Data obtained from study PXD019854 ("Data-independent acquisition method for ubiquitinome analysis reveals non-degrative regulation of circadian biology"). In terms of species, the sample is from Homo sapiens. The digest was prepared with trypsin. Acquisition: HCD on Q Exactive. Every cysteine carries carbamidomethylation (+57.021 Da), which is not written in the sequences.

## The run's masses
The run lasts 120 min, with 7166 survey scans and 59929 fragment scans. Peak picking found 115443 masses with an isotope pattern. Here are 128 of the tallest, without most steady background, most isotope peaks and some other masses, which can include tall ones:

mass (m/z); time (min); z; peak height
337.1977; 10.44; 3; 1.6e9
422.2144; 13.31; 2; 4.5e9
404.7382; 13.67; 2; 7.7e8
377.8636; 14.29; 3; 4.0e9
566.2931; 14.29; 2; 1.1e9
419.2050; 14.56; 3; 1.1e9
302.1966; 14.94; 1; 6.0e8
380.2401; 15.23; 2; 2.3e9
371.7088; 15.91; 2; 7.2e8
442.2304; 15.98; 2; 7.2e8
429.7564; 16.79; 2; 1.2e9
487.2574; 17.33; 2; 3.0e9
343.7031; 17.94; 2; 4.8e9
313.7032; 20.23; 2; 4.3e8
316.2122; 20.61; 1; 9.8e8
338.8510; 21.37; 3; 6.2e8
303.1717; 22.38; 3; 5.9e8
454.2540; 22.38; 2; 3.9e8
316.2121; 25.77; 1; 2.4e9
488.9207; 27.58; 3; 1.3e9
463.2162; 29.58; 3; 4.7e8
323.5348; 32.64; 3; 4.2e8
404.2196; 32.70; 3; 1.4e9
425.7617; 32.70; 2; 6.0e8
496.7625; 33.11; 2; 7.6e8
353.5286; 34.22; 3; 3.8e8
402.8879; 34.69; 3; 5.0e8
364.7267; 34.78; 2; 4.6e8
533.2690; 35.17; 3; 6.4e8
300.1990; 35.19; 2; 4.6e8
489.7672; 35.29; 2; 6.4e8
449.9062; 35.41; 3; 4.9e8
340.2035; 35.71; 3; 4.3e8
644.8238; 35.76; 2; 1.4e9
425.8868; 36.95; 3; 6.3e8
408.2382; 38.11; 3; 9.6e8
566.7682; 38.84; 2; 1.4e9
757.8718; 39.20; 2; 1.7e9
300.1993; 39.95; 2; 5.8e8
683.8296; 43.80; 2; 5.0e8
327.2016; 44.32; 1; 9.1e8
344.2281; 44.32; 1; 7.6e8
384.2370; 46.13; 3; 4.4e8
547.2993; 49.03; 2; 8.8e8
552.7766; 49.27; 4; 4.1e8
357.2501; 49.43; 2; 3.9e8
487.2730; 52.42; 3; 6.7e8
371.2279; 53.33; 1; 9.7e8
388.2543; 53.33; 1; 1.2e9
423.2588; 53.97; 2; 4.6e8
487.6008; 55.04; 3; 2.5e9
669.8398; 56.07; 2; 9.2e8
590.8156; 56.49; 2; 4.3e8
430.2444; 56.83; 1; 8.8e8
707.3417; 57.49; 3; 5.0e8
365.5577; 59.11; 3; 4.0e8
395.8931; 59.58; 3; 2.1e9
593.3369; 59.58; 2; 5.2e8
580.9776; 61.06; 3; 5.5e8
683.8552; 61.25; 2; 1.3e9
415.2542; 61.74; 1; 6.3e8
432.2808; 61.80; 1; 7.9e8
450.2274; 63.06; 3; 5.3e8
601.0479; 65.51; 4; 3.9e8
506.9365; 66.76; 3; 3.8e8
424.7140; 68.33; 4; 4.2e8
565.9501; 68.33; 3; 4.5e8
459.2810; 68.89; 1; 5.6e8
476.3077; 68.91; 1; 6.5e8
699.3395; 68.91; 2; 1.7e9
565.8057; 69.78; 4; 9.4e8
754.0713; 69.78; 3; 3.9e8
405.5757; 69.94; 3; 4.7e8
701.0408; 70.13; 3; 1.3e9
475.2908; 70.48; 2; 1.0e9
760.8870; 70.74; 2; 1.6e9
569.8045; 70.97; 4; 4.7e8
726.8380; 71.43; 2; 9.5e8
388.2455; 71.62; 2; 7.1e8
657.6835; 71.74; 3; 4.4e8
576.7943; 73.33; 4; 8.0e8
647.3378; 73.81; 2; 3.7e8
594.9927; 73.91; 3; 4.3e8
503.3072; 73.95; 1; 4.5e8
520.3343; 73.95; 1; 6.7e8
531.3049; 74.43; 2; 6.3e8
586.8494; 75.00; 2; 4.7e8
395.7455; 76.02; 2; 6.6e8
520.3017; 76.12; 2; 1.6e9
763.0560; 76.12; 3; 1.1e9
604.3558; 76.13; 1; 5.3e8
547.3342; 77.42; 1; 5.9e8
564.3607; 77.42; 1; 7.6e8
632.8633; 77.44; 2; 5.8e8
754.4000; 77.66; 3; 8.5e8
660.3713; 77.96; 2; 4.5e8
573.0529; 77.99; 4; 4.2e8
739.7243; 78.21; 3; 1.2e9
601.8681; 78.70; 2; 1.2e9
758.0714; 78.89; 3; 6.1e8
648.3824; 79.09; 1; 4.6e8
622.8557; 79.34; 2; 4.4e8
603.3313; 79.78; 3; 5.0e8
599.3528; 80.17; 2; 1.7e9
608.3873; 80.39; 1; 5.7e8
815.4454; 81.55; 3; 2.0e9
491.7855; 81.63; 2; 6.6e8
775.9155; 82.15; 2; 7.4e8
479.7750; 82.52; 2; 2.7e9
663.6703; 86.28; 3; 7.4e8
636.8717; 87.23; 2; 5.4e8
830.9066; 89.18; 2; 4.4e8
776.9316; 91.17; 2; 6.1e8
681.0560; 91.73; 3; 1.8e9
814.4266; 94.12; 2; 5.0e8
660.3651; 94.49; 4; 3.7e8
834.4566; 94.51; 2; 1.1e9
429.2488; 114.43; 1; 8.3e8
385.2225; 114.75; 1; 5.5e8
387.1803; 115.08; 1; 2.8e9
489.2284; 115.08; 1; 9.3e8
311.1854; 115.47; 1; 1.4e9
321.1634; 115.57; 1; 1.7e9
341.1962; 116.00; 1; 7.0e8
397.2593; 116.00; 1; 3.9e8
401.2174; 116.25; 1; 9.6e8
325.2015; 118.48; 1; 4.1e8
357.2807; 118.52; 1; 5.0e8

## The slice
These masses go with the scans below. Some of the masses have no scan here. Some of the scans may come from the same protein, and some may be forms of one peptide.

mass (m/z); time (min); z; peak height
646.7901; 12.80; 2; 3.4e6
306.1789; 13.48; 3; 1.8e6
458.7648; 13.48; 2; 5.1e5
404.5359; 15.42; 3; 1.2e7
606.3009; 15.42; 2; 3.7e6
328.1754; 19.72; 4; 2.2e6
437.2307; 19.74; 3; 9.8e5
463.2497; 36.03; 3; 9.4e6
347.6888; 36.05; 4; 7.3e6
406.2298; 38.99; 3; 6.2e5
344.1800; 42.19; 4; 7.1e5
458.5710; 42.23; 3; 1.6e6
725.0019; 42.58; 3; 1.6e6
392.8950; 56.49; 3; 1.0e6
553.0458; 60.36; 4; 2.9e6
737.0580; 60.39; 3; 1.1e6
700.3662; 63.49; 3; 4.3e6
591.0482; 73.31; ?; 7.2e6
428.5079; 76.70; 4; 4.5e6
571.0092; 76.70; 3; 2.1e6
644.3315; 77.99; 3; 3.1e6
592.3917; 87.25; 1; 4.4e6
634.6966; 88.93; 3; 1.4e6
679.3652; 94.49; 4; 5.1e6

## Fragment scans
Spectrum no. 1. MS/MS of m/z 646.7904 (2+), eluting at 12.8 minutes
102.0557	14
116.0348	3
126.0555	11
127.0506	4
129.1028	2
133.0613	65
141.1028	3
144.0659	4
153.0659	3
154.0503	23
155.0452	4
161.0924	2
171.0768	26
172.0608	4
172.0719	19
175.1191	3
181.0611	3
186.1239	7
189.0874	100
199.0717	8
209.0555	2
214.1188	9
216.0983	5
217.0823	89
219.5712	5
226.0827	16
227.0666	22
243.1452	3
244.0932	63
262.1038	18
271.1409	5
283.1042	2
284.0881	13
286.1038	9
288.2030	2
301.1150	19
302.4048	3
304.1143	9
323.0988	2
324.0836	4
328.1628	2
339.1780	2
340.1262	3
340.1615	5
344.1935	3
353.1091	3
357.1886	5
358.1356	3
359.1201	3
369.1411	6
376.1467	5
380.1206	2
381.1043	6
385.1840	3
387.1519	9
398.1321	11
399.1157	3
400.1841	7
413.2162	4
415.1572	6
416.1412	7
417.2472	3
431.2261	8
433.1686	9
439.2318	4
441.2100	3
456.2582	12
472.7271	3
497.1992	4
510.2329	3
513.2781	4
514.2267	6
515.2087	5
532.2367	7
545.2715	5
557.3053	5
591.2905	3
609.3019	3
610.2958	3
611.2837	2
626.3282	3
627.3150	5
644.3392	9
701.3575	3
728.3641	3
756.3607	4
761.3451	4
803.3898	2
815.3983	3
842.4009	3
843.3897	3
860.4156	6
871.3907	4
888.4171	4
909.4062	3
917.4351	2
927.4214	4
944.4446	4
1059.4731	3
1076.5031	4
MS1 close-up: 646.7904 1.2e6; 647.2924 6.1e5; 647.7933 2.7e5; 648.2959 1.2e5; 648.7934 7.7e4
First choice: SESTK[+114.0429]NVGNEN - 99%
Protein: Box C/D snoRNA protein 1 (ZNHIT6, Q9NWK9)
Fragment matches: 133.06 (y1) | 262.10 (y2) | 376.15 (y3) | 433.17 (y4) | 532.24 (y5) | 888.42 (y7) | 1076.50 (y9) | 217.08 (b2) | 304.11 (b3) | 761.35 (b6) | 860.42 (b7) | 917.44 (b8) | 116.03 (y1-NH3) | 244.09 (y2-H2O) | 358.14 (y3-H2O) | 359.12 (y3-NH3) | 415.16 (y4-H2O) | 416.14 (y4-NH3) | 514.23 (y5-H2O) | 515.21 (y5-NH3) | 871.39 (y7-NH3) | 1059.47 (y9-NH3) | 199.07 (b2-H2O) | 286.10 (b3-H2O) | 387.15 (b4-H2O) | 842.40 (b7-H2O) | 843.39 (b7-NH3) | 189.09 (a2) | 172.07 (int(GN)) | 186.12 (int(NV-CO)) | 214.12 (int(NV)) | 271.14 (int(NVG)) | 283.10 (int(GNE-H2O)) | 301.12 (int(GNE)) | 344.19 (int(TK[+114.0429])) | 357.19 (int(K[+114.0429]N)) | 385.18 (int(NVGN)) | 400.18 (int(VGNE)) | 413.22 (int(STK[+114.0429]-H2O)) | 431.23 (int(STK[+114.0429])) | 456.26 (int(K[+114.0429]NV)) | 513.28 (int(K[+114.0429]NVG)) | 545.27 (int(STK[+114.0429]N)) | 557.31 (int(TK[+114.0429]NV)) | 102.06 (Imm-E)

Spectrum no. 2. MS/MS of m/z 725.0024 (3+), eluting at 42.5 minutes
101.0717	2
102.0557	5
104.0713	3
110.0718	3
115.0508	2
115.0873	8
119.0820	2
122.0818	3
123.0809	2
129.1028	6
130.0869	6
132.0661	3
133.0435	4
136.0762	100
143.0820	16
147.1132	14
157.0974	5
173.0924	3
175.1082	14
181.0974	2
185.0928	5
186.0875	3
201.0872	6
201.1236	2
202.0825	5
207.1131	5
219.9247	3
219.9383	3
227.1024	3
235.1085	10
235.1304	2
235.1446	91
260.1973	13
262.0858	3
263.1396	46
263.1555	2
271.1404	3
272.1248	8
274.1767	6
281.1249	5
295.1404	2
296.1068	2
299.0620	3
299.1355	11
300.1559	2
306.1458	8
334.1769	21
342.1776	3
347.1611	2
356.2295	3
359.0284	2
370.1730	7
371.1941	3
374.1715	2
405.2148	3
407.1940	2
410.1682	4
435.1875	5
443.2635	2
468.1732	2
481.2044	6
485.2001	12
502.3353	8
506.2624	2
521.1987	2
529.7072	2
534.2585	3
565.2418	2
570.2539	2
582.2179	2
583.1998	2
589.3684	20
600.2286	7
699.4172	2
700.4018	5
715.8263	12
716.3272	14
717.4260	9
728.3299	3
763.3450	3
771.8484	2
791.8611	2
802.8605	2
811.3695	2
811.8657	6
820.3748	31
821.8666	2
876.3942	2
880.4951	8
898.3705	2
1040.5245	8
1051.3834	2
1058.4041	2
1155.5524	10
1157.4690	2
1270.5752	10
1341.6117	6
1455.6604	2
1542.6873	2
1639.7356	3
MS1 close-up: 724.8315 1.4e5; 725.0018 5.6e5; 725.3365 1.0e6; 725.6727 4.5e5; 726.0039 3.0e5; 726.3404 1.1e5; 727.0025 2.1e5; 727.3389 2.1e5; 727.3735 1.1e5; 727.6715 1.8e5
First choice: VYAAEPSNADDCYQSK[+114.0429]LK - 99%
Protein: Serine racemase (SRR, Q9GZT4)
Fragment matches: 147.11 (y1) | 260.20 (y2) | 502.34 (y3) | 589.37 (y4) | 717.43 (y5) | 880.50 (y6) | 1040.52 (y7) | 1155.55 (y8) | 1270.58 (y9) | 1341.61 (y10) | 1455.66 (y11) | 728.33 (y11 2+) | 1542.69 (y12) | 771.85 (y12 2+) | 1639.74 (y13) | 820.37 (y13 2+) | 263.14 (b2) | 334.18 (b3) | 405.21 (b4) | 534.26 (b5) | 129.10 (y1-H2O) | 130.09 (y1-NH3) | 699.42 (y5-H2O) | 700.40 (y5-NH3) | 811.37 (y13-H2O 2+) | 811.87 (y13-NH3 2+) | 235.14 (a2) | 506.26 (a5) | 115.09 (int(AA-CO)) | 143.08 (int(AA)) | 157.10 (int(PS-CO)) | 173.09 (int(AE-CO)) | 185.09 (int(PS)) | 186.09 (int(NA)) | 201.09 (int(AE)) | 202.08 (int(SN)) | 207.11 (int(YA-CO)) | 227.10 (int(EP)) | 235.11 (int(YA)) | 272.12 (int(AAE)) | 281.12 (int(PSN-H2O)) | 299.14 (int(PSN)) | 306.15 (int(YAA)) | 356.23 (int(K[+114.0429]L)) | 370.17 (int(PSNA)) | 435.19 (int(YAAE)) | 443.26 (int(SK[+114.0429]L)) | 485.20 (int(PSNAD)) | 600.23 (int(PSNADD)) | 101.07 (Imm-Q) | 102.06 (Imm-E) | 133.04 (Imm-C(cam)) | 136.08 (Imm-Y)

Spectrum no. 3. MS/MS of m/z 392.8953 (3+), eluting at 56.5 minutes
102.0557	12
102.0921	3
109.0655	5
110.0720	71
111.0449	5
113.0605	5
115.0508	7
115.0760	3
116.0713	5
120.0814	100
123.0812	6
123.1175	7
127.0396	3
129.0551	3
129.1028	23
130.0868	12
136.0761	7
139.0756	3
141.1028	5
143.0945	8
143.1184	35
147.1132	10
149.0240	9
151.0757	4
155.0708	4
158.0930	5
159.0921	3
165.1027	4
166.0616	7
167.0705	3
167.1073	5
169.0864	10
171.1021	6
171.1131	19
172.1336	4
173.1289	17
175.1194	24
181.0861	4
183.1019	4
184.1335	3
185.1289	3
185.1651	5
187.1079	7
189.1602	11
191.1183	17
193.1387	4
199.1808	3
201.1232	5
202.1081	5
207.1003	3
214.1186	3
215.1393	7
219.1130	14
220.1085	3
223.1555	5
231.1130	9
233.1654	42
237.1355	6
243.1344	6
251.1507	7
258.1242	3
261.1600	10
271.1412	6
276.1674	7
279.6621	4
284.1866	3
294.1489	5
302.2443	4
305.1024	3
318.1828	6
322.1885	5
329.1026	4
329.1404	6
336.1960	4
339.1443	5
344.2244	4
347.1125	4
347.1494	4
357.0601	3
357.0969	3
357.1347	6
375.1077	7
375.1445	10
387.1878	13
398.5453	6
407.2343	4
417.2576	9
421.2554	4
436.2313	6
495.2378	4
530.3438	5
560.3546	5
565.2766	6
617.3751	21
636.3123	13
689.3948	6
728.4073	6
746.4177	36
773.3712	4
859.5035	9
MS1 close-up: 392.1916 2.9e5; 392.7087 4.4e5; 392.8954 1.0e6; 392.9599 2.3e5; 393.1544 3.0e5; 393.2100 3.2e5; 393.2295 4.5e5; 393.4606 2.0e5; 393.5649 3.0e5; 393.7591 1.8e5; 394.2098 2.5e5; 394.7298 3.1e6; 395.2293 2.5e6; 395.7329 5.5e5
First choice: VAFIESLK[+114.0429]R - 99%
Protein: Fanconi anemia group A protein (FANCA, O15360)
Fragment matches: 175.12 (y1) | 417.26 (y2) | 530.34 (y3) | 617.38 (y4) | 746.42 (y5) | 859.50 (y6) | 336.20 (y7 3+) | 171.11 (b2) | 318.18 (b3) | 158.09 (y1-NH3) | 728.41 (y5-H2O) | 143.12 (a2) | 102.06 (Imm-E) | 120.08 (Imm-F)
Probable co-eluting peptide: QFVHLAVHAENFR [z=4] - 322.19 (y2) | 436.23 (y3) | 565.28 (y4) | 636.31 (y5) | 773.37 (y6)

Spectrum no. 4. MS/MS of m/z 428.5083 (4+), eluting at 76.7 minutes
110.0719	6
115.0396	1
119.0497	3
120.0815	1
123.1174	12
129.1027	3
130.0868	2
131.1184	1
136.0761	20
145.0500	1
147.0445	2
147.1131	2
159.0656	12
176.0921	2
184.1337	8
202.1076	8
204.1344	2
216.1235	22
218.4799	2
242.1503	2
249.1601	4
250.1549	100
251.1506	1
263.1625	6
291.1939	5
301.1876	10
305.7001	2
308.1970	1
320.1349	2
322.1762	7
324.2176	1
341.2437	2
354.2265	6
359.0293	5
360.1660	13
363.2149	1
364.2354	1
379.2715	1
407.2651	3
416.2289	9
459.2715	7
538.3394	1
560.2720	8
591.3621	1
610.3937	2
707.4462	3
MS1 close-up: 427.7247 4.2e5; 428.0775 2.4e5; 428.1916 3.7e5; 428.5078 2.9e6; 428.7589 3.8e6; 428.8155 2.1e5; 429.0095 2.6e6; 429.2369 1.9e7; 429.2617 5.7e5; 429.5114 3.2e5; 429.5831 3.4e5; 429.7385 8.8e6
First choice: YLQVHILHPPLVPGK - 90%
Protein: Fanconi anemia group A protein (FANCA, O15360)
Fragment matches: 147.11 (y1) | 204.13 (y2) | 301.19 (y3) | 610.39 (y6) | 305.70 (y6 2+) | 707.45 (y7) | 354.23 (y7 2+) | 129.10 (y1-H2O) | 130.09 (y1-NH3) | 249.16 (a2) | 110.07 (Imm-H) | 136.08 (Imm-Y)

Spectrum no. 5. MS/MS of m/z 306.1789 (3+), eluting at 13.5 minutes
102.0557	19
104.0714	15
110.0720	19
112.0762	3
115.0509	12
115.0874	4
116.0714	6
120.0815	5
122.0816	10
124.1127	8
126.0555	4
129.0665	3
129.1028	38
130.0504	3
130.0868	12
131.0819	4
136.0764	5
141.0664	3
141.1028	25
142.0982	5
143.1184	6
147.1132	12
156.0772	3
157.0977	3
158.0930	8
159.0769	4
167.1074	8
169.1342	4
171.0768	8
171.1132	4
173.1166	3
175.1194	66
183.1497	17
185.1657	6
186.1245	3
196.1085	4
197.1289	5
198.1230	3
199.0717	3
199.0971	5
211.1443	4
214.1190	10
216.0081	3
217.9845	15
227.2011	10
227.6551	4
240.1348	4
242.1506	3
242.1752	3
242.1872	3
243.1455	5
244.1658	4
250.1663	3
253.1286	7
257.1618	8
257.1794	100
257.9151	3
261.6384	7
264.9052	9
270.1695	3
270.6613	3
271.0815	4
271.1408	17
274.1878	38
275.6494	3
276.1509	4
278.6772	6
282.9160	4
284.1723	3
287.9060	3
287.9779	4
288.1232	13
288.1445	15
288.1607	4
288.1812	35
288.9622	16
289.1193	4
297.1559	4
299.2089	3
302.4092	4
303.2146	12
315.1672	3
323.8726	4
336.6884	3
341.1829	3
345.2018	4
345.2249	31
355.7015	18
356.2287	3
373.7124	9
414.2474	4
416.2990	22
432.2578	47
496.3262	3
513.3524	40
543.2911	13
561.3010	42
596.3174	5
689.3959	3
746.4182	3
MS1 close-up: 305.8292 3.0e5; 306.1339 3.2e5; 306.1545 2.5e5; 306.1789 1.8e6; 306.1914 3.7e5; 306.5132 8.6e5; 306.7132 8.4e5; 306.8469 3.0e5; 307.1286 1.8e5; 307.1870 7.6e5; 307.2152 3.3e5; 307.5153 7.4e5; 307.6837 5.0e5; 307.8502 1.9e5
First choice: LK[+114.0429]ESAVR - 99%
Protein: Fanconi anemia group A protein (FANCA, O15360)
Fragment matches: 175.12 (y1) | 274.19 (y2) | 345.22 (y3) | 173.12 (y3 2+) | 432.26 (y4) | 561.30 (y5) | 356.23 (b2) | 158.09 (y1-NH3) | 257.16 (y2-NH3) | 414.25 (y4-H2O) | 543.29 (y5-H2O) | 102.06 (Imm-E)

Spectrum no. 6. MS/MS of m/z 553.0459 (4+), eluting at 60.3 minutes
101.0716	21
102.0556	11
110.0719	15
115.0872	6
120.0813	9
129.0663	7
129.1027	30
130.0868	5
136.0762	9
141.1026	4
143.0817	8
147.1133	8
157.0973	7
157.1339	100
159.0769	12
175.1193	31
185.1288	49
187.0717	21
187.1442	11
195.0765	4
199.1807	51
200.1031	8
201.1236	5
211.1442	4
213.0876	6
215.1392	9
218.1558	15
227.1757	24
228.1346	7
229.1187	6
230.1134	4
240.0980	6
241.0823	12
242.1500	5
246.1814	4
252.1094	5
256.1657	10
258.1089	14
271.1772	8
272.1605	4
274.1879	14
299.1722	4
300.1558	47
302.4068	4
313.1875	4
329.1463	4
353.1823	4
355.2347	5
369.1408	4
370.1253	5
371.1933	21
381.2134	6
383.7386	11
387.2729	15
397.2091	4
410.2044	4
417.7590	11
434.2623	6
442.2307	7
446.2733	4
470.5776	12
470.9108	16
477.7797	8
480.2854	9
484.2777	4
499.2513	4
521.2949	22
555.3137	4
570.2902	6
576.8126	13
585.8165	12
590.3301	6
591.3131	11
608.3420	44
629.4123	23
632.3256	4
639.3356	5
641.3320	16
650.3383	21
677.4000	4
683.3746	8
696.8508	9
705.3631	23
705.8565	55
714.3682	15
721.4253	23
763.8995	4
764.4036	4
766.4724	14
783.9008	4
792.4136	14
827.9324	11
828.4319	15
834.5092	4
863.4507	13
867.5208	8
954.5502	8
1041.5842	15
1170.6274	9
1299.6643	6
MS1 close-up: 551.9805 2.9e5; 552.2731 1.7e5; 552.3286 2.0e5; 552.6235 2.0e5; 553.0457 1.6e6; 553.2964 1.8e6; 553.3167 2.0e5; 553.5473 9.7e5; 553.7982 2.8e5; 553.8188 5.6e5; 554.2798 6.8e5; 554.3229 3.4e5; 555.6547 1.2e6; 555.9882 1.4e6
First choice: ALDALAAGVQEESSTHK[+114.0429]IVR - 99%
Protein: Fanconi anemia group A protein (FANCA, O15360)
Fragment matches: 175.12 (y1) | 274.19 (y2) | 387.27 (y3) | 629.41 (y4) | 766.47 (y5) | 383.74 (y5 2+) | 867.52 (y6) | 434.26 (y6 2+) | 954.55 (y7) | 477.78 (y7 2+) | 1041.58 (y8) | 521.29 (y8 2+) | 1170.63 (y9) | 585.82 (y9 2+) | 1299.66 (y10) | 650.34 (y10 2+) | 714.37 (y11 2+) | 763.90 (y12 2+) | 792.41 (y13 2+) | 827.93 (y14 2+) | 863.45 (y15 2+) | 185.13 (b2) | 300.16 (b3) | 371.19 (b4) | 484.28 (b5) | 555.31 (b6) | 683.37 (b8) | 576.81 (y9-H2O 2+) | 641.33 (y10-H2O 2+) | 705.36 (y11-H2O 2+) | 705.86 (y11-NH3 2+) | 783.90 (y13-NH3 2+) | 353.18 (b4-H2O) | 608.34 (b7-H2O) | 157.13 (a2) | 272.16 (a3) | 115.09 (int(AA-CO)) | 129.07 (int(AG)) | 129.10 (int(GV-CO)) | 143.08 (int(AA)) | 157.10 (int(GV)) | 159.08 (int(DA-CO)) | 187.07 (int(DA)) | 200.10 (int(AAG)) | 201.12 (int(LD-CO)) | 228.13 (int(VQ)) | 229.12 (int(LD)) | 230.11 (int(QE-CO)) | 240.10 (int(QE-H2O)) | 256.17 (int(ALA)) | 258.11 (int(QE)) | 299.17 (int(AAGV)) | 313.19 (int(LAAG)) | 101.07 (Imm-Q) | 102.06 (Imm-E) | 110.07 (Imm-H) | 764.40 (y12 2+ 13C) | 828.43 (y14 2+ 13C)

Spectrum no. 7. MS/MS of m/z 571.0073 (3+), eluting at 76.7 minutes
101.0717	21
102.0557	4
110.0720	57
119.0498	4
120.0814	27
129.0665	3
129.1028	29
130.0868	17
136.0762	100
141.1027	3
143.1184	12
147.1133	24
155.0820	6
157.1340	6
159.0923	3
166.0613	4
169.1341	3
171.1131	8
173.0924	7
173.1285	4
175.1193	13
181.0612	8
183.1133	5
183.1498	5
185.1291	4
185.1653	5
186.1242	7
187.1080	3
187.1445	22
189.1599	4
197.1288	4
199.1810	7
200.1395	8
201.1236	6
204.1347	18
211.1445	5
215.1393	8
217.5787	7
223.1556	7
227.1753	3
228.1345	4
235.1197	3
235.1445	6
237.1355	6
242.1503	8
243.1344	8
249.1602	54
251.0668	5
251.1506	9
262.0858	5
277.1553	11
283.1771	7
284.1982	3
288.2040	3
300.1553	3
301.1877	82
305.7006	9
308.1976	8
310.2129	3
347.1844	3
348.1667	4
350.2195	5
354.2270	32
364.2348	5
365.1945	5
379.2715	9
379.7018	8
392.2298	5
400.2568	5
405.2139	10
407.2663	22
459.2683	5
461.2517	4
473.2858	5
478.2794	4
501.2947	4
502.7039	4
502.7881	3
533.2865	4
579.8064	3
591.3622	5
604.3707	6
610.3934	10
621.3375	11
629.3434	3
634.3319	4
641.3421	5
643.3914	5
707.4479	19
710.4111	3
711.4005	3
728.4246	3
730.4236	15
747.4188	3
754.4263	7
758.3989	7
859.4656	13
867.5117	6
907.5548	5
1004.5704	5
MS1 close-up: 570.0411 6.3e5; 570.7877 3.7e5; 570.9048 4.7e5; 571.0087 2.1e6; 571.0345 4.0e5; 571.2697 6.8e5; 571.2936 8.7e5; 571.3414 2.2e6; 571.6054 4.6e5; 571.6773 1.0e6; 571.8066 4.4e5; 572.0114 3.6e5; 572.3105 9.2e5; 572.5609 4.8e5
The same neutral mass as scan 4, at another charge and at about the same time. Recurring here: that scan's y1, y2, y3, y6, y6 2+, y7 and y7 2+.
First choice: YLQVHILHPPLVPGK - 99%
Protein: Fanconi anemia group A protein (FANCA, O15360)
Fragment matches: 147.11 (y1) | 204.13 (y2) | 301.19 (y3) | 400.26 (y4) | 610.39 (y6) | 305.70 (y6 2+) | 707.45 (y7) | 354.23 (y7 2+) | 604.37 (y11 2+) | 277.16 (b2) | 405.21 (b3) | 641.34 (b5) | 754.43 (b6) | 867.51 (b7) | 1004.57 (b8) | 502.79 (b8 2+) | 129.10 (y1-H2O) | 130.09 (y1-NH3) | 186.12 (y2-H2O) | 187.11 (y2-NH3) | 283.18 (y3-H2O) | 249.16 (a2) | 155.08 (int(PG)) | 169.13 (int(VP-CO)) | 183.15 (int(PL-CO)) | 197.13 (int(VP)) | 199.18 (int(IL-CO)) | 200.14 (int(QV-CO)) | 211.14 (int(PL)) | 223.16 (int(HI-CO)) | 227.18 (int(IL)) | 228.13 (int(QV)) | 235.12 (int(HP)) | 237.14 (int(VH)) | 242.15 (int(LQ)) | 251.15 (int(HI)) | 308.20 (int(PPL)) | 310.21 (int(PLV)) | 350.22 (int(VHI)) | 364.23 (int(HIL)) | 365.19 (int(QVH)) | 407.27 (int(PPLV)) | 478.28 (int(LQVH)) | 501.29 (int(HILH)) | 101.07 (Imm-Q) | 110.07 (Imm-H) | 136.08 (Imm-Y)

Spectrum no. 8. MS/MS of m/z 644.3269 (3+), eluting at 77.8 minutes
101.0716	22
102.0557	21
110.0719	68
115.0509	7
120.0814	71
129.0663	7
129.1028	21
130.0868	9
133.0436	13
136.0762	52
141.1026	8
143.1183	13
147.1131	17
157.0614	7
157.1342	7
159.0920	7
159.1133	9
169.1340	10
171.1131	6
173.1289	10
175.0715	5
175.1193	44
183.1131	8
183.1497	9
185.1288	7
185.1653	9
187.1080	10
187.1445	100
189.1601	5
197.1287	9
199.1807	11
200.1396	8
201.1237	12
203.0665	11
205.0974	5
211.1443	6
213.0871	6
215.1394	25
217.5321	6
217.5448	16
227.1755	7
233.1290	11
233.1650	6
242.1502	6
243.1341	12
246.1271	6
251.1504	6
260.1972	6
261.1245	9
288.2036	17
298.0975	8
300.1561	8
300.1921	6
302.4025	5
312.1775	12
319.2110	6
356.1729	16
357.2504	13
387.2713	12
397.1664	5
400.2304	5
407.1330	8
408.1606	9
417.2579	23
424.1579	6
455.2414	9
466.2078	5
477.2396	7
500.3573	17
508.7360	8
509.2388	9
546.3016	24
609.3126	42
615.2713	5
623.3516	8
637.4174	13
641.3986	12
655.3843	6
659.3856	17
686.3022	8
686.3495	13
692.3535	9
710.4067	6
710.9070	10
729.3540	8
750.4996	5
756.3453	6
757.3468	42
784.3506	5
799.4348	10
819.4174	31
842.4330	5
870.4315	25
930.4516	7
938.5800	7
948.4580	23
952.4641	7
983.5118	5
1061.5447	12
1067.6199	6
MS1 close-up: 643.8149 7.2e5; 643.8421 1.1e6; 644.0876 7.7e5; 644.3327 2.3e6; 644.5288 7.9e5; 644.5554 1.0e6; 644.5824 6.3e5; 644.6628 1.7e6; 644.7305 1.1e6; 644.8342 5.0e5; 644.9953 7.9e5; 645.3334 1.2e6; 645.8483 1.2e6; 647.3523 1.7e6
First choice: AFHVCAAILECLEK[+114.0429]R - 99%
Protein: Fanconi anemia group A protein (FANCA, O15360)
Fragment matches: 175.12 (y1) | 417.26 (y2) | 546.30 (y3) | 659.39 (y4) | 819.42 (y5) | 948.46 (y6) | 1061.54 (y7) | 356.17 (b3) | 455.24 (b4) | 615.27 (b5) | 757.35 (b7) | 870.43 (b8) | 983.51 (b9) | 400.23 (y2-NH3) | 729.35 (a7) | 842.43 (a8) | 397.17 (int(HVC)) | 102.06 (Imm-E) | 110.07 (Imm-H) | 120.08 (Imm-F) | 133.04 (Imm-C(cam))

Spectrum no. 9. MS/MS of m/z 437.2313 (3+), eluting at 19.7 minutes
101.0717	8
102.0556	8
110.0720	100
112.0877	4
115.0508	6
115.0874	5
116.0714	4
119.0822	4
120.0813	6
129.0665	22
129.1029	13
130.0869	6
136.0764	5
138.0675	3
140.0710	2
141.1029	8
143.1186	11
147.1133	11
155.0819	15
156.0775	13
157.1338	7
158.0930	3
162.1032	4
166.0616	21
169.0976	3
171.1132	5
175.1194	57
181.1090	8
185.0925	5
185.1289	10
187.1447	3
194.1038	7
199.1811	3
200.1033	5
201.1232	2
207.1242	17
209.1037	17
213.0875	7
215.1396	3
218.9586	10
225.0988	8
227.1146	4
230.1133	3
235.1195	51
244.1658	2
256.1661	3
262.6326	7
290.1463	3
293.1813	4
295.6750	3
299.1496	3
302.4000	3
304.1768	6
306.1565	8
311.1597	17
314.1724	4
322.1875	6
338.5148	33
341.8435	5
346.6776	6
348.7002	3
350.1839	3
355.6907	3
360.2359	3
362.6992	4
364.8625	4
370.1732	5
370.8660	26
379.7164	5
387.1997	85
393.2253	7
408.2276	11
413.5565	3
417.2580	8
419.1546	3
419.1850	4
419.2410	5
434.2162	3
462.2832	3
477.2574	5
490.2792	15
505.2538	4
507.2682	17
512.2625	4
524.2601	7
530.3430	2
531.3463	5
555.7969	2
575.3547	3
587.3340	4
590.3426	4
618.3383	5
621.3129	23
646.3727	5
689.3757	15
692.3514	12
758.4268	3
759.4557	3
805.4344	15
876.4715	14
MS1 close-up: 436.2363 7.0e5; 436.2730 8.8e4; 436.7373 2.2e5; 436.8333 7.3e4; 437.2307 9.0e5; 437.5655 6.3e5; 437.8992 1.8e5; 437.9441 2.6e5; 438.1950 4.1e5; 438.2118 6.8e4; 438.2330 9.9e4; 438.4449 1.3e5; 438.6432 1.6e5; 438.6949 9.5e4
First choice: AGAPHALAPHPDR - 99%
Protein: Ubiquitin carboxyl-terminal hydrolase 42 (USP42, Q9H9J4)
Fragment matches: 175.12 (y1) | 290.15 (y2) | 387.20 (y3) | 194.10 (y3 2+) | 524.26 (y4) | 262.63 (y4 2+) | 621.31 (y5) | 311.16 (y5 2+) | 692.35 (y6) | 346.68 (y6 2+) | 805.43 (y7) | 876.47 (y8) | 507.27 (y9 2+) | 555.80 (y10 2+) | 370.87 (y10 3+) | 129.07 (b2) | 200.10 (b3) | 434.22 (b5) | 505.25 (b6) | 618.34 (b7) | 689.38 (b8) | 158.09 (y1-NH3) | 370.17 (y3-NH3) | 101.07 (a2) | 477.26 (a6) | 590.34 (a7) | 141.10 (int(AP-CO)) | 157.13 (int(AL-CO)) | 169.10 (int(AP)) | 181.11 (int(HA-CO)) | 185.09 (int(PD-CO)) | 185.13 (int(AL)) | 207.12 (int(PH-CO)) | 209.10 (int(HA)) | 213.09 (int(PD)) | 235.12 (int(PH)) | 256.17 (int(ALA)) | 306.16 (int(APH)) | 322.19 (int(HAL)) | 393.23 (int(HALA)) | 419.24 (int(PHAL)) | 490.28 (int(PHALA)) | 587.33 (int(PHALAP)) | 110.07 (Imm-H) | 112.09 (Imm-R-NH3)

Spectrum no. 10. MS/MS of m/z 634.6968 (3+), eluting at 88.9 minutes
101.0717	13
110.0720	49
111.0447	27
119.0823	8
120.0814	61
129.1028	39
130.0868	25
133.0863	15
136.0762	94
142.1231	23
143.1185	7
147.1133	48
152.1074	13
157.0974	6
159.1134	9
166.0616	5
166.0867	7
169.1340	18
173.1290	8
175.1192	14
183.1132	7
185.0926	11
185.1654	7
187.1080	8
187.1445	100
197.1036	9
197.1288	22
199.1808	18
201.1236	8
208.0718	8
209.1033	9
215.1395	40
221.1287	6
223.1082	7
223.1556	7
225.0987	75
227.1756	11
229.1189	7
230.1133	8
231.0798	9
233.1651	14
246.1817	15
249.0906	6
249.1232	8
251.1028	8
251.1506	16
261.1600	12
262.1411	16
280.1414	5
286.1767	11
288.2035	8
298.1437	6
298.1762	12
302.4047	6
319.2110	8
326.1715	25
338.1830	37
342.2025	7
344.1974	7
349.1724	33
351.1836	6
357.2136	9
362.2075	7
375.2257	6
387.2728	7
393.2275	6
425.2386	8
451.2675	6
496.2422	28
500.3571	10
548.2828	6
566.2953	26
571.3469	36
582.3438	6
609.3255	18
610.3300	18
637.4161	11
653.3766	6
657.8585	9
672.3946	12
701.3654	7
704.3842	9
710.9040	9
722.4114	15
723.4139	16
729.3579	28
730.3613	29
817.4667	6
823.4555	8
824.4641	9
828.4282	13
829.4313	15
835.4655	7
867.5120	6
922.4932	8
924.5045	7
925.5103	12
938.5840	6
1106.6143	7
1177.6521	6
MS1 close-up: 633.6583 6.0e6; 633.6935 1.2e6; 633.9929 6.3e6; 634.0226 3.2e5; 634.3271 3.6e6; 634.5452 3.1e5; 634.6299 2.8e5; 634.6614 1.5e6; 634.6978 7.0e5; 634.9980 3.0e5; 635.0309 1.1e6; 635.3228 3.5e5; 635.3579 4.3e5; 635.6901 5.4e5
First choice: LTFLLHAALSYTPVEVK - 99%
Protein: Protein Njmu-R1 (C17orf75, Q9HAS0)
Fragment matches: 147.11 (y1) | 246.18 (y2) | 375.23 (y3) | 571.35 (y5) | 286.18 (y5 2+) | 672.39 (y6) | 835.47 (y7) | 922.49 (y8) | 1106.61 (y10) | 1177.65 (y11) | 657.86 (y12 2+) | 215.14 (b2) | 362.21 (b3) | 867.51 (b8) | 129.10 (y1-H2O) | 130.09 (y1-NH3) | 357.21 (y3-H2O) | 197.13 (b2-H2O) | 344.20 (b3-H2O) | 187.14 (a2) | 280.14 (int(HAA)) | 298.18 (int(TPV)) | 326.17 (int(PVE)) | 393.23 (int(LHAA)) | 425.24 (int(PVEV)) | 110.07 (Imm-H) | 120.08 (Imm-F) | 136.08 (Imm-Y)
Probable co-eluting peptide: SHLLDYVM[+15.9949]TTLLFSDK [z=3] - 225.10 (b2) | 262.14 (y2) | 338.18 (b3) | 349.17 (y3) | 451.27 (b4) | 496.24 (y4) | 566.30 (b5) | 609.33 (y5) | 722.41 (y6) | 729.36 (b6) | 823.46 (y7) | 828.43 (b7) | 924.50 (y8)

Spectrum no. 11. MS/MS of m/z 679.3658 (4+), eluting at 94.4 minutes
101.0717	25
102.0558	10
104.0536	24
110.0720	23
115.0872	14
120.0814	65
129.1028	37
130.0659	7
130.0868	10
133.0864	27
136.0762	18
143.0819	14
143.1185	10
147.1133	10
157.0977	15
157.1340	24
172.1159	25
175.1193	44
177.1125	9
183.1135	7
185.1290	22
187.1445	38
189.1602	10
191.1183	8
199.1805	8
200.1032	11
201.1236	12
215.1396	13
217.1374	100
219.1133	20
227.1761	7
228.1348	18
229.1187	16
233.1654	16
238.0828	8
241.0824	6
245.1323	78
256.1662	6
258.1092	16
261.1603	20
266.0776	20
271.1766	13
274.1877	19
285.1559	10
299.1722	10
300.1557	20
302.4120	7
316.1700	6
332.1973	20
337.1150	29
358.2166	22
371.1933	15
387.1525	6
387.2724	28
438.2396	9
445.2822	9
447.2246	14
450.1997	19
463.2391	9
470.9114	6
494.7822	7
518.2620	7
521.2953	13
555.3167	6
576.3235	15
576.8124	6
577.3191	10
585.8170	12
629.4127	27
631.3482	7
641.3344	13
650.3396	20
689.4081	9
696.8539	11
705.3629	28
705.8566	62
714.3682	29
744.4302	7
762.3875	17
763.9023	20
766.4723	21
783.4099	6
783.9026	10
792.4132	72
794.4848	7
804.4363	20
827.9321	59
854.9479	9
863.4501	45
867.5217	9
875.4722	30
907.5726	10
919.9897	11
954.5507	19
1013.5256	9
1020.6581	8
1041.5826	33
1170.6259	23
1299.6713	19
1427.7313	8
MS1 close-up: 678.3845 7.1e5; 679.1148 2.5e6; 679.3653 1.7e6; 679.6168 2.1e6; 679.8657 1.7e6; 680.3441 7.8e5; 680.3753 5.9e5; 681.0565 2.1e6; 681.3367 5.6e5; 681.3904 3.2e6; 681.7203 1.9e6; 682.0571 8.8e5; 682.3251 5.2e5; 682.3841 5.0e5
First choice: MLIFALDALAAGVQEESSTHK[+114.0429]IVR with an M+1 precursor - 99%
Protein: Fanconi anemia group A protein (FANCA, O15360)
Fragment matches: 175.12 (y1) | 274.19 (y2) | 387.27 (y3) | 629.41 (y4) | 766.47 (y5) | 867.52 (y6) | 954.55 (y7) | 1041.58 (y8) | 521.30 (y8 2+) | 1170.63 (y9) | 585.82 (y9 2+) | 1299.67 (y10) | 650.34 (y10 2+) | 1427.73 (y11) | 714.37 (y11 2+) | 763.90 (y12 2+) | 792.41 (y13 2+) | 827.93 (y14 2+) | 863.45 (y15 2+) | 919.99 (y16 2+) | 245.13 (b2) | 358.22 (b3) | 576.32 (b5) | 689.41 (b6) | 804.44 (b7) | 875.47 (b8) | 576.81 (y9-H2O 2+) | 641.33 (y10-H2O 2+) | 705.36 (y11-H2O 2+) | 705.86 (y11-NH3 2+) | 783.41 (y13-H2O 2+) | 783.90 (y13-NH3 2+) | 217.14 (a2) | 115.09 (int(AA-CO)) | 129.10 (int(GV-CO)) | 143.08 (int(AA)) | 157.10 (int(GV)) | 157.13 (int(AL-CO)) | 185.13 (int(AL)) | 191.12 (int(FA-CO)) | 199.18 (int(LI-CO)) | 200.10 (int(AAG)) | 201.12 (int(LD-CO)) | 219.11 (int(FA)) | 227.18 (int(LI)) | 228.13 (int(VQ)) | 229.12 (int(LD)) | 233.17 (int(IF-CO)) | 256.17 (int(ALA)) | 258.11 (int(QE)) | 261.16 (int(IF)) | 285.16 (int(GVQ)) | 299.17 (int(AAGV)) | 300.16 (int(ALD)) | 332.20 (int(IFA)) | 371.19 (int(ALDA)) | 387.15 (int(QEE)) | 445.28 (int(LIFA)) | 447.22 (int(FALD)) | 101.07 (Imm-Q) | 102.06 (Imm-E) | 104.05 (Imm-M) | 110.07 (Imm-H) | 120.08 (Imm-F) | 577.32 (y9-H2O 2+ 13C)

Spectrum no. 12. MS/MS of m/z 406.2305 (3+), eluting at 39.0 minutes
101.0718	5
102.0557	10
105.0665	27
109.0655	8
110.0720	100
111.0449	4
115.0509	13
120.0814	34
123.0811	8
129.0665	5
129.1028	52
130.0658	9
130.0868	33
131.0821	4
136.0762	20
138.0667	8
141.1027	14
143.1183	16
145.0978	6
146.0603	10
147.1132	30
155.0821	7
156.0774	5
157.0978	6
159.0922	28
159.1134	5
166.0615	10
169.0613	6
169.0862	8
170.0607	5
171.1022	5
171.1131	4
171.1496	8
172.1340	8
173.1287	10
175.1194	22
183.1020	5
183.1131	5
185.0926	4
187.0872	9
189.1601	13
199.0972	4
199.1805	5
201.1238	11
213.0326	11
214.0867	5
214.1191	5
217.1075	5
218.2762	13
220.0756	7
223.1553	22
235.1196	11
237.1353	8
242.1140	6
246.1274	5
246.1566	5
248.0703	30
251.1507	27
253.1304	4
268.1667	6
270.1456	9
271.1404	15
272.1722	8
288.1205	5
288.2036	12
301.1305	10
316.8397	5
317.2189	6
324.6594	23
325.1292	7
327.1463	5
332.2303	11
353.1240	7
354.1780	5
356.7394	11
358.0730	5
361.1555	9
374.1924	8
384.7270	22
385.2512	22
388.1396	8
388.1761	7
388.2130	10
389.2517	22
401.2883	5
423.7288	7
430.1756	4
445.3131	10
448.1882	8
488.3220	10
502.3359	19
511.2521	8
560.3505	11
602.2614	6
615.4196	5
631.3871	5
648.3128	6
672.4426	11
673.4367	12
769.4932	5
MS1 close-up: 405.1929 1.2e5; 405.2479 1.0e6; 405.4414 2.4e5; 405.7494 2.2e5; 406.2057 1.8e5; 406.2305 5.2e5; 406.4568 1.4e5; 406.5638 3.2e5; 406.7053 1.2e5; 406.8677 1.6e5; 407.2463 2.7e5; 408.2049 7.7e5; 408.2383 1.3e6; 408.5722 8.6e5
First choice: SCLSPGLIK[+114.0429]K - 99%
Protein: Fanconi anemia group A protein (FANCA, O15360)
Fragment matches: 147.11 (y1) | 389.25 (y2) | 502.34 (y3) | 615.42 (y4) | 672.44 (y5) | 769.49 (y6) | 385.25 (y6 2+) | 248.07 (b2) | 361.16 (b3) | 448.19 (b4) | 602.26 (b6) | 129.10 (y1-H2O) | 130.09 (y1-NH3) | 430.18 (b4-H2O) | 220.08 (a2)

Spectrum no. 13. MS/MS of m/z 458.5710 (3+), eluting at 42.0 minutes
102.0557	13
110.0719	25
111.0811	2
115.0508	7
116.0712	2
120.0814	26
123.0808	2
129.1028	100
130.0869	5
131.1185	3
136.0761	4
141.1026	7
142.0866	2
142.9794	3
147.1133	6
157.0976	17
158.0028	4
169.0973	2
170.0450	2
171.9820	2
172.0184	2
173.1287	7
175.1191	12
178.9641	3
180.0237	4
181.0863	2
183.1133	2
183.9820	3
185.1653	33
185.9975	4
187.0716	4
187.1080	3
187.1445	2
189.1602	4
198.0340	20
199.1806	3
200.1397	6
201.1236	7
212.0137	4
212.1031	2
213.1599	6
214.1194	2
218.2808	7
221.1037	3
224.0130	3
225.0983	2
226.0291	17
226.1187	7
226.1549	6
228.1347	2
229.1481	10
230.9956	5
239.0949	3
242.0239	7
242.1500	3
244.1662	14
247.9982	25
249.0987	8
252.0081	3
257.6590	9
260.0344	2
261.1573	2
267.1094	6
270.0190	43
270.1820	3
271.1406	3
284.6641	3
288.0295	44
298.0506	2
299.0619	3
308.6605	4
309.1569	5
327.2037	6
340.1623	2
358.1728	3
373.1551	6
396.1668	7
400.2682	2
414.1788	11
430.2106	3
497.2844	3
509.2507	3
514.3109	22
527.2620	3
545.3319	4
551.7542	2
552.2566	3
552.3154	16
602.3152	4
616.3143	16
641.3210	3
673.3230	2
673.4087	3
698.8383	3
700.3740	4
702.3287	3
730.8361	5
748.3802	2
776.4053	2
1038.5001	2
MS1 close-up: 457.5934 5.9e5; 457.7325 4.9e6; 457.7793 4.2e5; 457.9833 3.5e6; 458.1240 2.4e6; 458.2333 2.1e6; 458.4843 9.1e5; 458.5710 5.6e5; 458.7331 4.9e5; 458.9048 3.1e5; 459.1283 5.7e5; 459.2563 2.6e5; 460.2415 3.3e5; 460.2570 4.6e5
First choice: EHFLFGEPK[+114.0429]R - 99%
Protein: Melanoma-associated antigen 11 (MAGEA11, P43364)
Fragment matches: 175.12 (y1) | 514.31 (y3) | 257.66 (y3 2+) | 700.37 (y5) | 267.11 (b2) | 414.18 (b3) | 527.26 (b4) | 497.28 (y3-NH3) | 249.10 (b2-H2O) | 396.17 (b3-H2O) | 509.25 (b4-H2O) | 102.06 (a1) | 110.07 (Imm-H) | 120.08 (Imm-F)

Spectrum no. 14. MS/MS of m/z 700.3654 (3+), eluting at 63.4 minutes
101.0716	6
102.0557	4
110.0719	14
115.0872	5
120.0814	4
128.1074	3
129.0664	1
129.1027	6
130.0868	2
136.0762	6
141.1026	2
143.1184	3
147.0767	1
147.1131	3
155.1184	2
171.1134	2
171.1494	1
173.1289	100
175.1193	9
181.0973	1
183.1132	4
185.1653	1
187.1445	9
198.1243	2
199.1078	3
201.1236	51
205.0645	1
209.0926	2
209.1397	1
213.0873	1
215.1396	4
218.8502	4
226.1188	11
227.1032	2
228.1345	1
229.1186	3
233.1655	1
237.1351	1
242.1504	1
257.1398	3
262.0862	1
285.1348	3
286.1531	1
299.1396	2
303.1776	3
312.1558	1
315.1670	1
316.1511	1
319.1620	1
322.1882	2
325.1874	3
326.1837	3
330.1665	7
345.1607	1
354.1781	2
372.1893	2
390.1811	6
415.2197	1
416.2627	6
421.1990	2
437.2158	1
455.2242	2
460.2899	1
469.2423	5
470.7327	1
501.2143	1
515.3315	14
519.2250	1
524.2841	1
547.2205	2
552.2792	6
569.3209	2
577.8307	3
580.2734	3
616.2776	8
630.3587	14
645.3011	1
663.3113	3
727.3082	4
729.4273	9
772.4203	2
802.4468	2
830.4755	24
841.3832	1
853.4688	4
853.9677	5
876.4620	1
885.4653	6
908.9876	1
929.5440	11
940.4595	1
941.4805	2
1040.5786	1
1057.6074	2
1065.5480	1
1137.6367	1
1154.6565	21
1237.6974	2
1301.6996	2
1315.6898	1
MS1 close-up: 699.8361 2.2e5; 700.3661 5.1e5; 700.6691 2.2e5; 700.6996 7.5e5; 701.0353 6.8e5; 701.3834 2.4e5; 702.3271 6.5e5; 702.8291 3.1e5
First choice: TVEPEK[+114.0429]M[+15.9949]PQVTVDVLQR - 99%
Protein: Fanconi anemia group A protein (FANCA, O15360)
Fragment matches: 175.12 (y1) | 303.18 (y2) | 416.26 (y3) | 515.33 (y4) | 630.36 (y5) | 729.43 (y6) | 830.48 (y7) | 929.54 (y8) | 1057.61 (y9) | 1154.66 (y10) | 577.83 (y10 2+) | 1301.70 (y11) | 772.42 (y12 2+) | 885.47 (y14 2+) | 201.12 (b2) | 330.17 (b3) | 286.15 (y2-NH3) | 1040.58 (y9-NH3) | 1137.64 (y10-NH3) | 569.32 (y10-NH3 2+) | 1237.70 (y11-CH4SO) | 853.47 (y14-CH4SO 2+) | 876.46 (y14-H2O 2+) | 941.48 (y15-NH3 2+) | 183.11 (b2-H2O) | 312.16 (b3-H2O) | 173.13 (a2) | 198.12 (int(PQ-CO)) | 199.11 (int(EP-CO)) | 209.09 (int(EP-H2O)) | 226.12 (int(PQ)) | 227.10 (int(EP)) | 228.13 (int(QV)) | 229.12 (int(VE)) | 242.15 (int(LQ)) | 316.15 (int(TVD)) | 325.19 (int(PQV)) | 354.18 (int(EK[+114.0429]-H2O)) | 372.19 (int(EK[+114.0429])) | 390.18 (int(K[+114.0429]M[+15.9949])) | 415.22 (int(VTVD)) | 469.24 (int(PEK[+114.0429])) | 501.21 (int(EK[+114.0429]M[+15.9949]-H2O)) | 519.23 (int(EK[+114.0429]M[+15.9949])) | 616.28 (int(PEK[+114.0429]M[+15.9949])) | 101.07 (Imm-Q) | 102.06 (Imm-E) | 853.97 (y14-CH4SO 2+ 13C)

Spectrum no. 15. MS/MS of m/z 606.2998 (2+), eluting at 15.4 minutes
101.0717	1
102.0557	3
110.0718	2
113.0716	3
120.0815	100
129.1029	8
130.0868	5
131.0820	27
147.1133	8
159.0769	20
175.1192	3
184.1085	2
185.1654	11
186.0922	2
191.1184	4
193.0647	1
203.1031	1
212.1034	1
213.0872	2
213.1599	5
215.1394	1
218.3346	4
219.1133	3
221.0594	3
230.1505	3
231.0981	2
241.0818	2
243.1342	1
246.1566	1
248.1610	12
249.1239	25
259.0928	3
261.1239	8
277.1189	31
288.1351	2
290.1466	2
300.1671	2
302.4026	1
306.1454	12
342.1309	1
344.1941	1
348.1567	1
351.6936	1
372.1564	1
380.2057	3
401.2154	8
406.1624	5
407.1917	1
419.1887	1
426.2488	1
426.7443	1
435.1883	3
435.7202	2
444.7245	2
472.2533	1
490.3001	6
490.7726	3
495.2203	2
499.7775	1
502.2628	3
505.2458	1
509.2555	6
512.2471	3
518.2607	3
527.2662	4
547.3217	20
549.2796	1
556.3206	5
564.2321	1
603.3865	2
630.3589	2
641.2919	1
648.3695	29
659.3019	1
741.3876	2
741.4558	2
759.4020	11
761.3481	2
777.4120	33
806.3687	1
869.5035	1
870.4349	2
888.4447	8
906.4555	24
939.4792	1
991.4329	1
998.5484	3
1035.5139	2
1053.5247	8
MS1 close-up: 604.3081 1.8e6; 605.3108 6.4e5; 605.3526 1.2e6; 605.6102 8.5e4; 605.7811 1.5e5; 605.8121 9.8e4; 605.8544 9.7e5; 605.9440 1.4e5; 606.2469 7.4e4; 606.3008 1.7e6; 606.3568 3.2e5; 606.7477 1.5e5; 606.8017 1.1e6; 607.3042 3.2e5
First choice: SAFEETGK[+114.0429]TK - 99%
Protein: Protein canopy homolog 3 (CNPY3, Q9BT09)
Fragment matches: 147.11 (y1) | 248.16 (y2) | 490.30 (y3) | 547.32 (y4) | 648.37 (y5) | 777.41 (y6) | 906.46 (y7) | 1053.52 (y8) | 527.27 (y8 2+) | 159.08 (b2) | 306.15 (b3) | 435.19 (b4) | 564.23 (b5) | 129.10 (y1-H2O) | 130.09 (y1-NH3) | 230.15 (y2-H2O) | 630.36 (y5-H2O) | 759.40 (y6-H2O) | 380.21 (y6-H2O 2+) | 888.44 (y7-H2O) | 444.72 (y7-H2O 2+) | 1035.51 (y8-H2O) | 518.26 (y8-H2O 2+) | 288.14 (b3-H2O) | 131.08 (a2) | 407.19 (a4) | 191.12 (int(AF-CO)) | 203.10 (int(ET-CO)) | 213.09 (int(ET-H2O)) | 219.11 (int(AF)) | 231.10 (int(ET)) | 241.08 (int(EE-H2O)) | 249.12 (int(FE-CO)) | 259.09 (int(EE)) | 277.12 (int(FE)) | 300.17 (int(GK[+114.0429])) | 344.19 (int(K[+114.0429]T)) | 348.16 (int(AFE)) | 401.22 (int(TGK[+114.0429])) | 406.16 (int(FEE)) | 502.26 (int(TGK[+114.0429]T)) | 102.06 (Imm-E) | 120.08 (Imm-F)

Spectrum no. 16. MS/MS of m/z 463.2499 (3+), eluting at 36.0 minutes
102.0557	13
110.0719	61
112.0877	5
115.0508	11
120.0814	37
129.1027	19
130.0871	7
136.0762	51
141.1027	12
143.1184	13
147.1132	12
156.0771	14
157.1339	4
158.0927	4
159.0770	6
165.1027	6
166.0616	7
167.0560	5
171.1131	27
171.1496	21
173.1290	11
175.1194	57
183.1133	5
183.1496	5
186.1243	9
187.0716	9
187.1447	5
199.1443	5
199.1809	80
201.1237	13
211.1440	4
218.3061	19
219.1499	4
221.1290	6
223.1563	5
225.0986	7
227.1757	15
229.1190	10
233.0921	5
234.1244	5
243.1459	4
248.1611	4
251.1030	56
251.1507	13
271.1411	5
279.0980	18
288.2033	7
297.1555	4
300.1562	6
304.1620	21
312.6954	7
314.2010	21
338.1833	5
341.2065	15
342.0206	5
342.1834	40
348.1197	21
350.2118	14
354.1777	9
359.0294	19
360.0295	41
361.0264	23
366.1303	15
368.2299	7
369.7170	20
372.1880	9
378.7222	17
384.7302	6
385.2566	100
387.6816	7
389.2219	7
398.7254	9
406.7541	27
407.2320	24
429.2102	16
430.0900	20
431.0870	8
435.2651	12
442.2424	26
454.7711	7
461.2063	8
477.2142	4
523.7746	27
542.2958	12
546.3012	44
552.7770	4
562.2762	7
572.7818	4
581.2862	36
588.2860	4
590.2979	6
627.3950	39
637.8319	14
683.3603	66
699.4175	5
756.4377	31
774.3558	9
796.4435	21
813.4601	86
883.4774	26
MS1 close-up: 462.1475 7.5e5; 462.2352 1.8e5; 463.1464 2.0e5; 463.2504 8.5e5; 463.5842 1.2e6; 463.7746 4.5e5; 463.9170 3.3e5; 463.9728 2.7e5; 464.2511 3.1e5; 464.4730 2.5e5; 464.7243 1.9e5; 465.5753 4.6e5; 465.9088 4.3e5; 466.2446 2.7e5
First choice: LLDYSLHK[+114.0429]ER - 99%
Protein: Protein canopy homolog 3 (CNPY3, Q9BT09)
Fragment matches: 175.12 (y1) | 304.16 (y2) | 546.30 (y3) | 683.36 (y4) | 342.18 (y4 2+) | 796.44 (y5) | 398.73 (y5 2+) | 883.48 (y6) | 442.24 (y6 2+) | 523.77 (y7 2+) | 581.29 (y8 2+) | 637.83 (y9 2+) | 227.18 (b2) | 158.09 (y1-NH3) | 199.18 (a2) | 338.18 (int(SLH)) | 348.12 (int(DYS-H2O)) | 366.13 (int(DYS)) | 102.06 (Imm-E) | 110.07 (Imm-H) | 112.09 (Imm-R-NH3) | 136.08 (Imm-Y)

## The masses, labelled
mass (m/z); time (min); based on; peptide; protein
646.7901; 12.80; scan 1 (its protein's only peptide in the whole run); SESTK[+114.0429]NVGNEN; ZNHIT6 (rests on one peptide)
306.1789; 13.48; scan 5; LK[+114.0429]ESAVR; FANCA
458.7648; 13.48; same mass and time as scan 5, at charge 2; LK[+114.0429]ESAVR; FANCA
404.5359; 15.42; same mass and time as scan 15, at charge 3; SAFEETGK[+114.0429]TK; CNPY3
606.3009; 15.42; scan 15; SAFEETGK[+114.0429]TK; CNPY3
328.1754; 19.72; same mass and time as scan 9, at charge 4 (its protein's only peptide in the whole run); AGAPHALAPHPDR; USP42 (rests on one peptide)
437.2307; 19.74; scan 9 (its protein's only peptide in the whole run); AGAPHALAPHPDR; USP42 (rests on one peptide)
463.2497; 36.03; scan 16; LLDYSLHK[+114.0429]ER; CNPY3
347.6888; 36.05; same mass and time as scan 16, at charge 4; LLDYSLHK[+114.0429]ER; CNPY3
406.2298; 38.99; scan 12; SCLSPGLIK[+114.0429]K; FANCA
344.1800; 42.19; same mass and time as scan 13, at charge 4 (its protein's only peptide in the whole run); EHFLFGEPK[+114.0429]R; MAGEA11 (rests on one peptide)
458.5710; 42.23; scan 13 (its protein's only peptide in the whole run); EHFLFGEPK[+114.0429]R; MAGEA11 (rests on one peptide)
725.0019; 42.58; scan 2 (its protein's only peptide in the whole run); VYAAEPSNADDCYQSK[+114.0429]LK; SRR (rests on one peptide)
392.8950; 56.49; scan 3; VAFIESLK[+114.0429]R; FANCA
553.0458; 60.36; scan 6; ALDALAAGVQEESSTHK[+114.0429]IVR; FANCA
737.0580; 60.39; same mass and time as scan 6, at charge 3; ALDALAAGVQEESSTHK[+114.0429]IVR; FANCA
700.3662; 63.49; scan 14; TVEPEK[+114.0429]M[+15.9949]PQVTVDVLQR; FANCA
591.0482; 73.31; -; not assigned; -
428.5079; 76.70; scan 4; YLQVHILHPPLVPGK; FANCA
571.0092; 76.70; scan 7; YLQVHILHPPLVPGK; FANCA
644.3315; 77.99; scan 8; AFHVCAAILECLEK[+114.0429]R; FANCA
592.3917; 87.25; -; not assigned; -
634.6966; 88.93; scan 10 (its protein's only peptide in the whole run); LTFLLHAALSYTPVEVK; C17orf75 (rests on one peptide)
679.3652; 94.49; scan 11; MLIFALDALAAGVQEESSTHK[+114.0429]IVR with an M+1 precursor; FANCA

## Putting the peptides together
- Scans 3, 4, 5, 6, 7, 8, 11, 12 and 14: 8 peptides of Fanconi anemia group A protein (FANCA, O15360). These scans cover residues 43-49, 256-296, 488-502, 601-609, 858-867 and 1284-1298 of its 1455 residues.
- Scans 15 and 16: 2 peptides of Protein canopy homolog 3 (CNPY3, Q9BT09). These scans cover residues 61-70 and 107-116 of its 278 residues.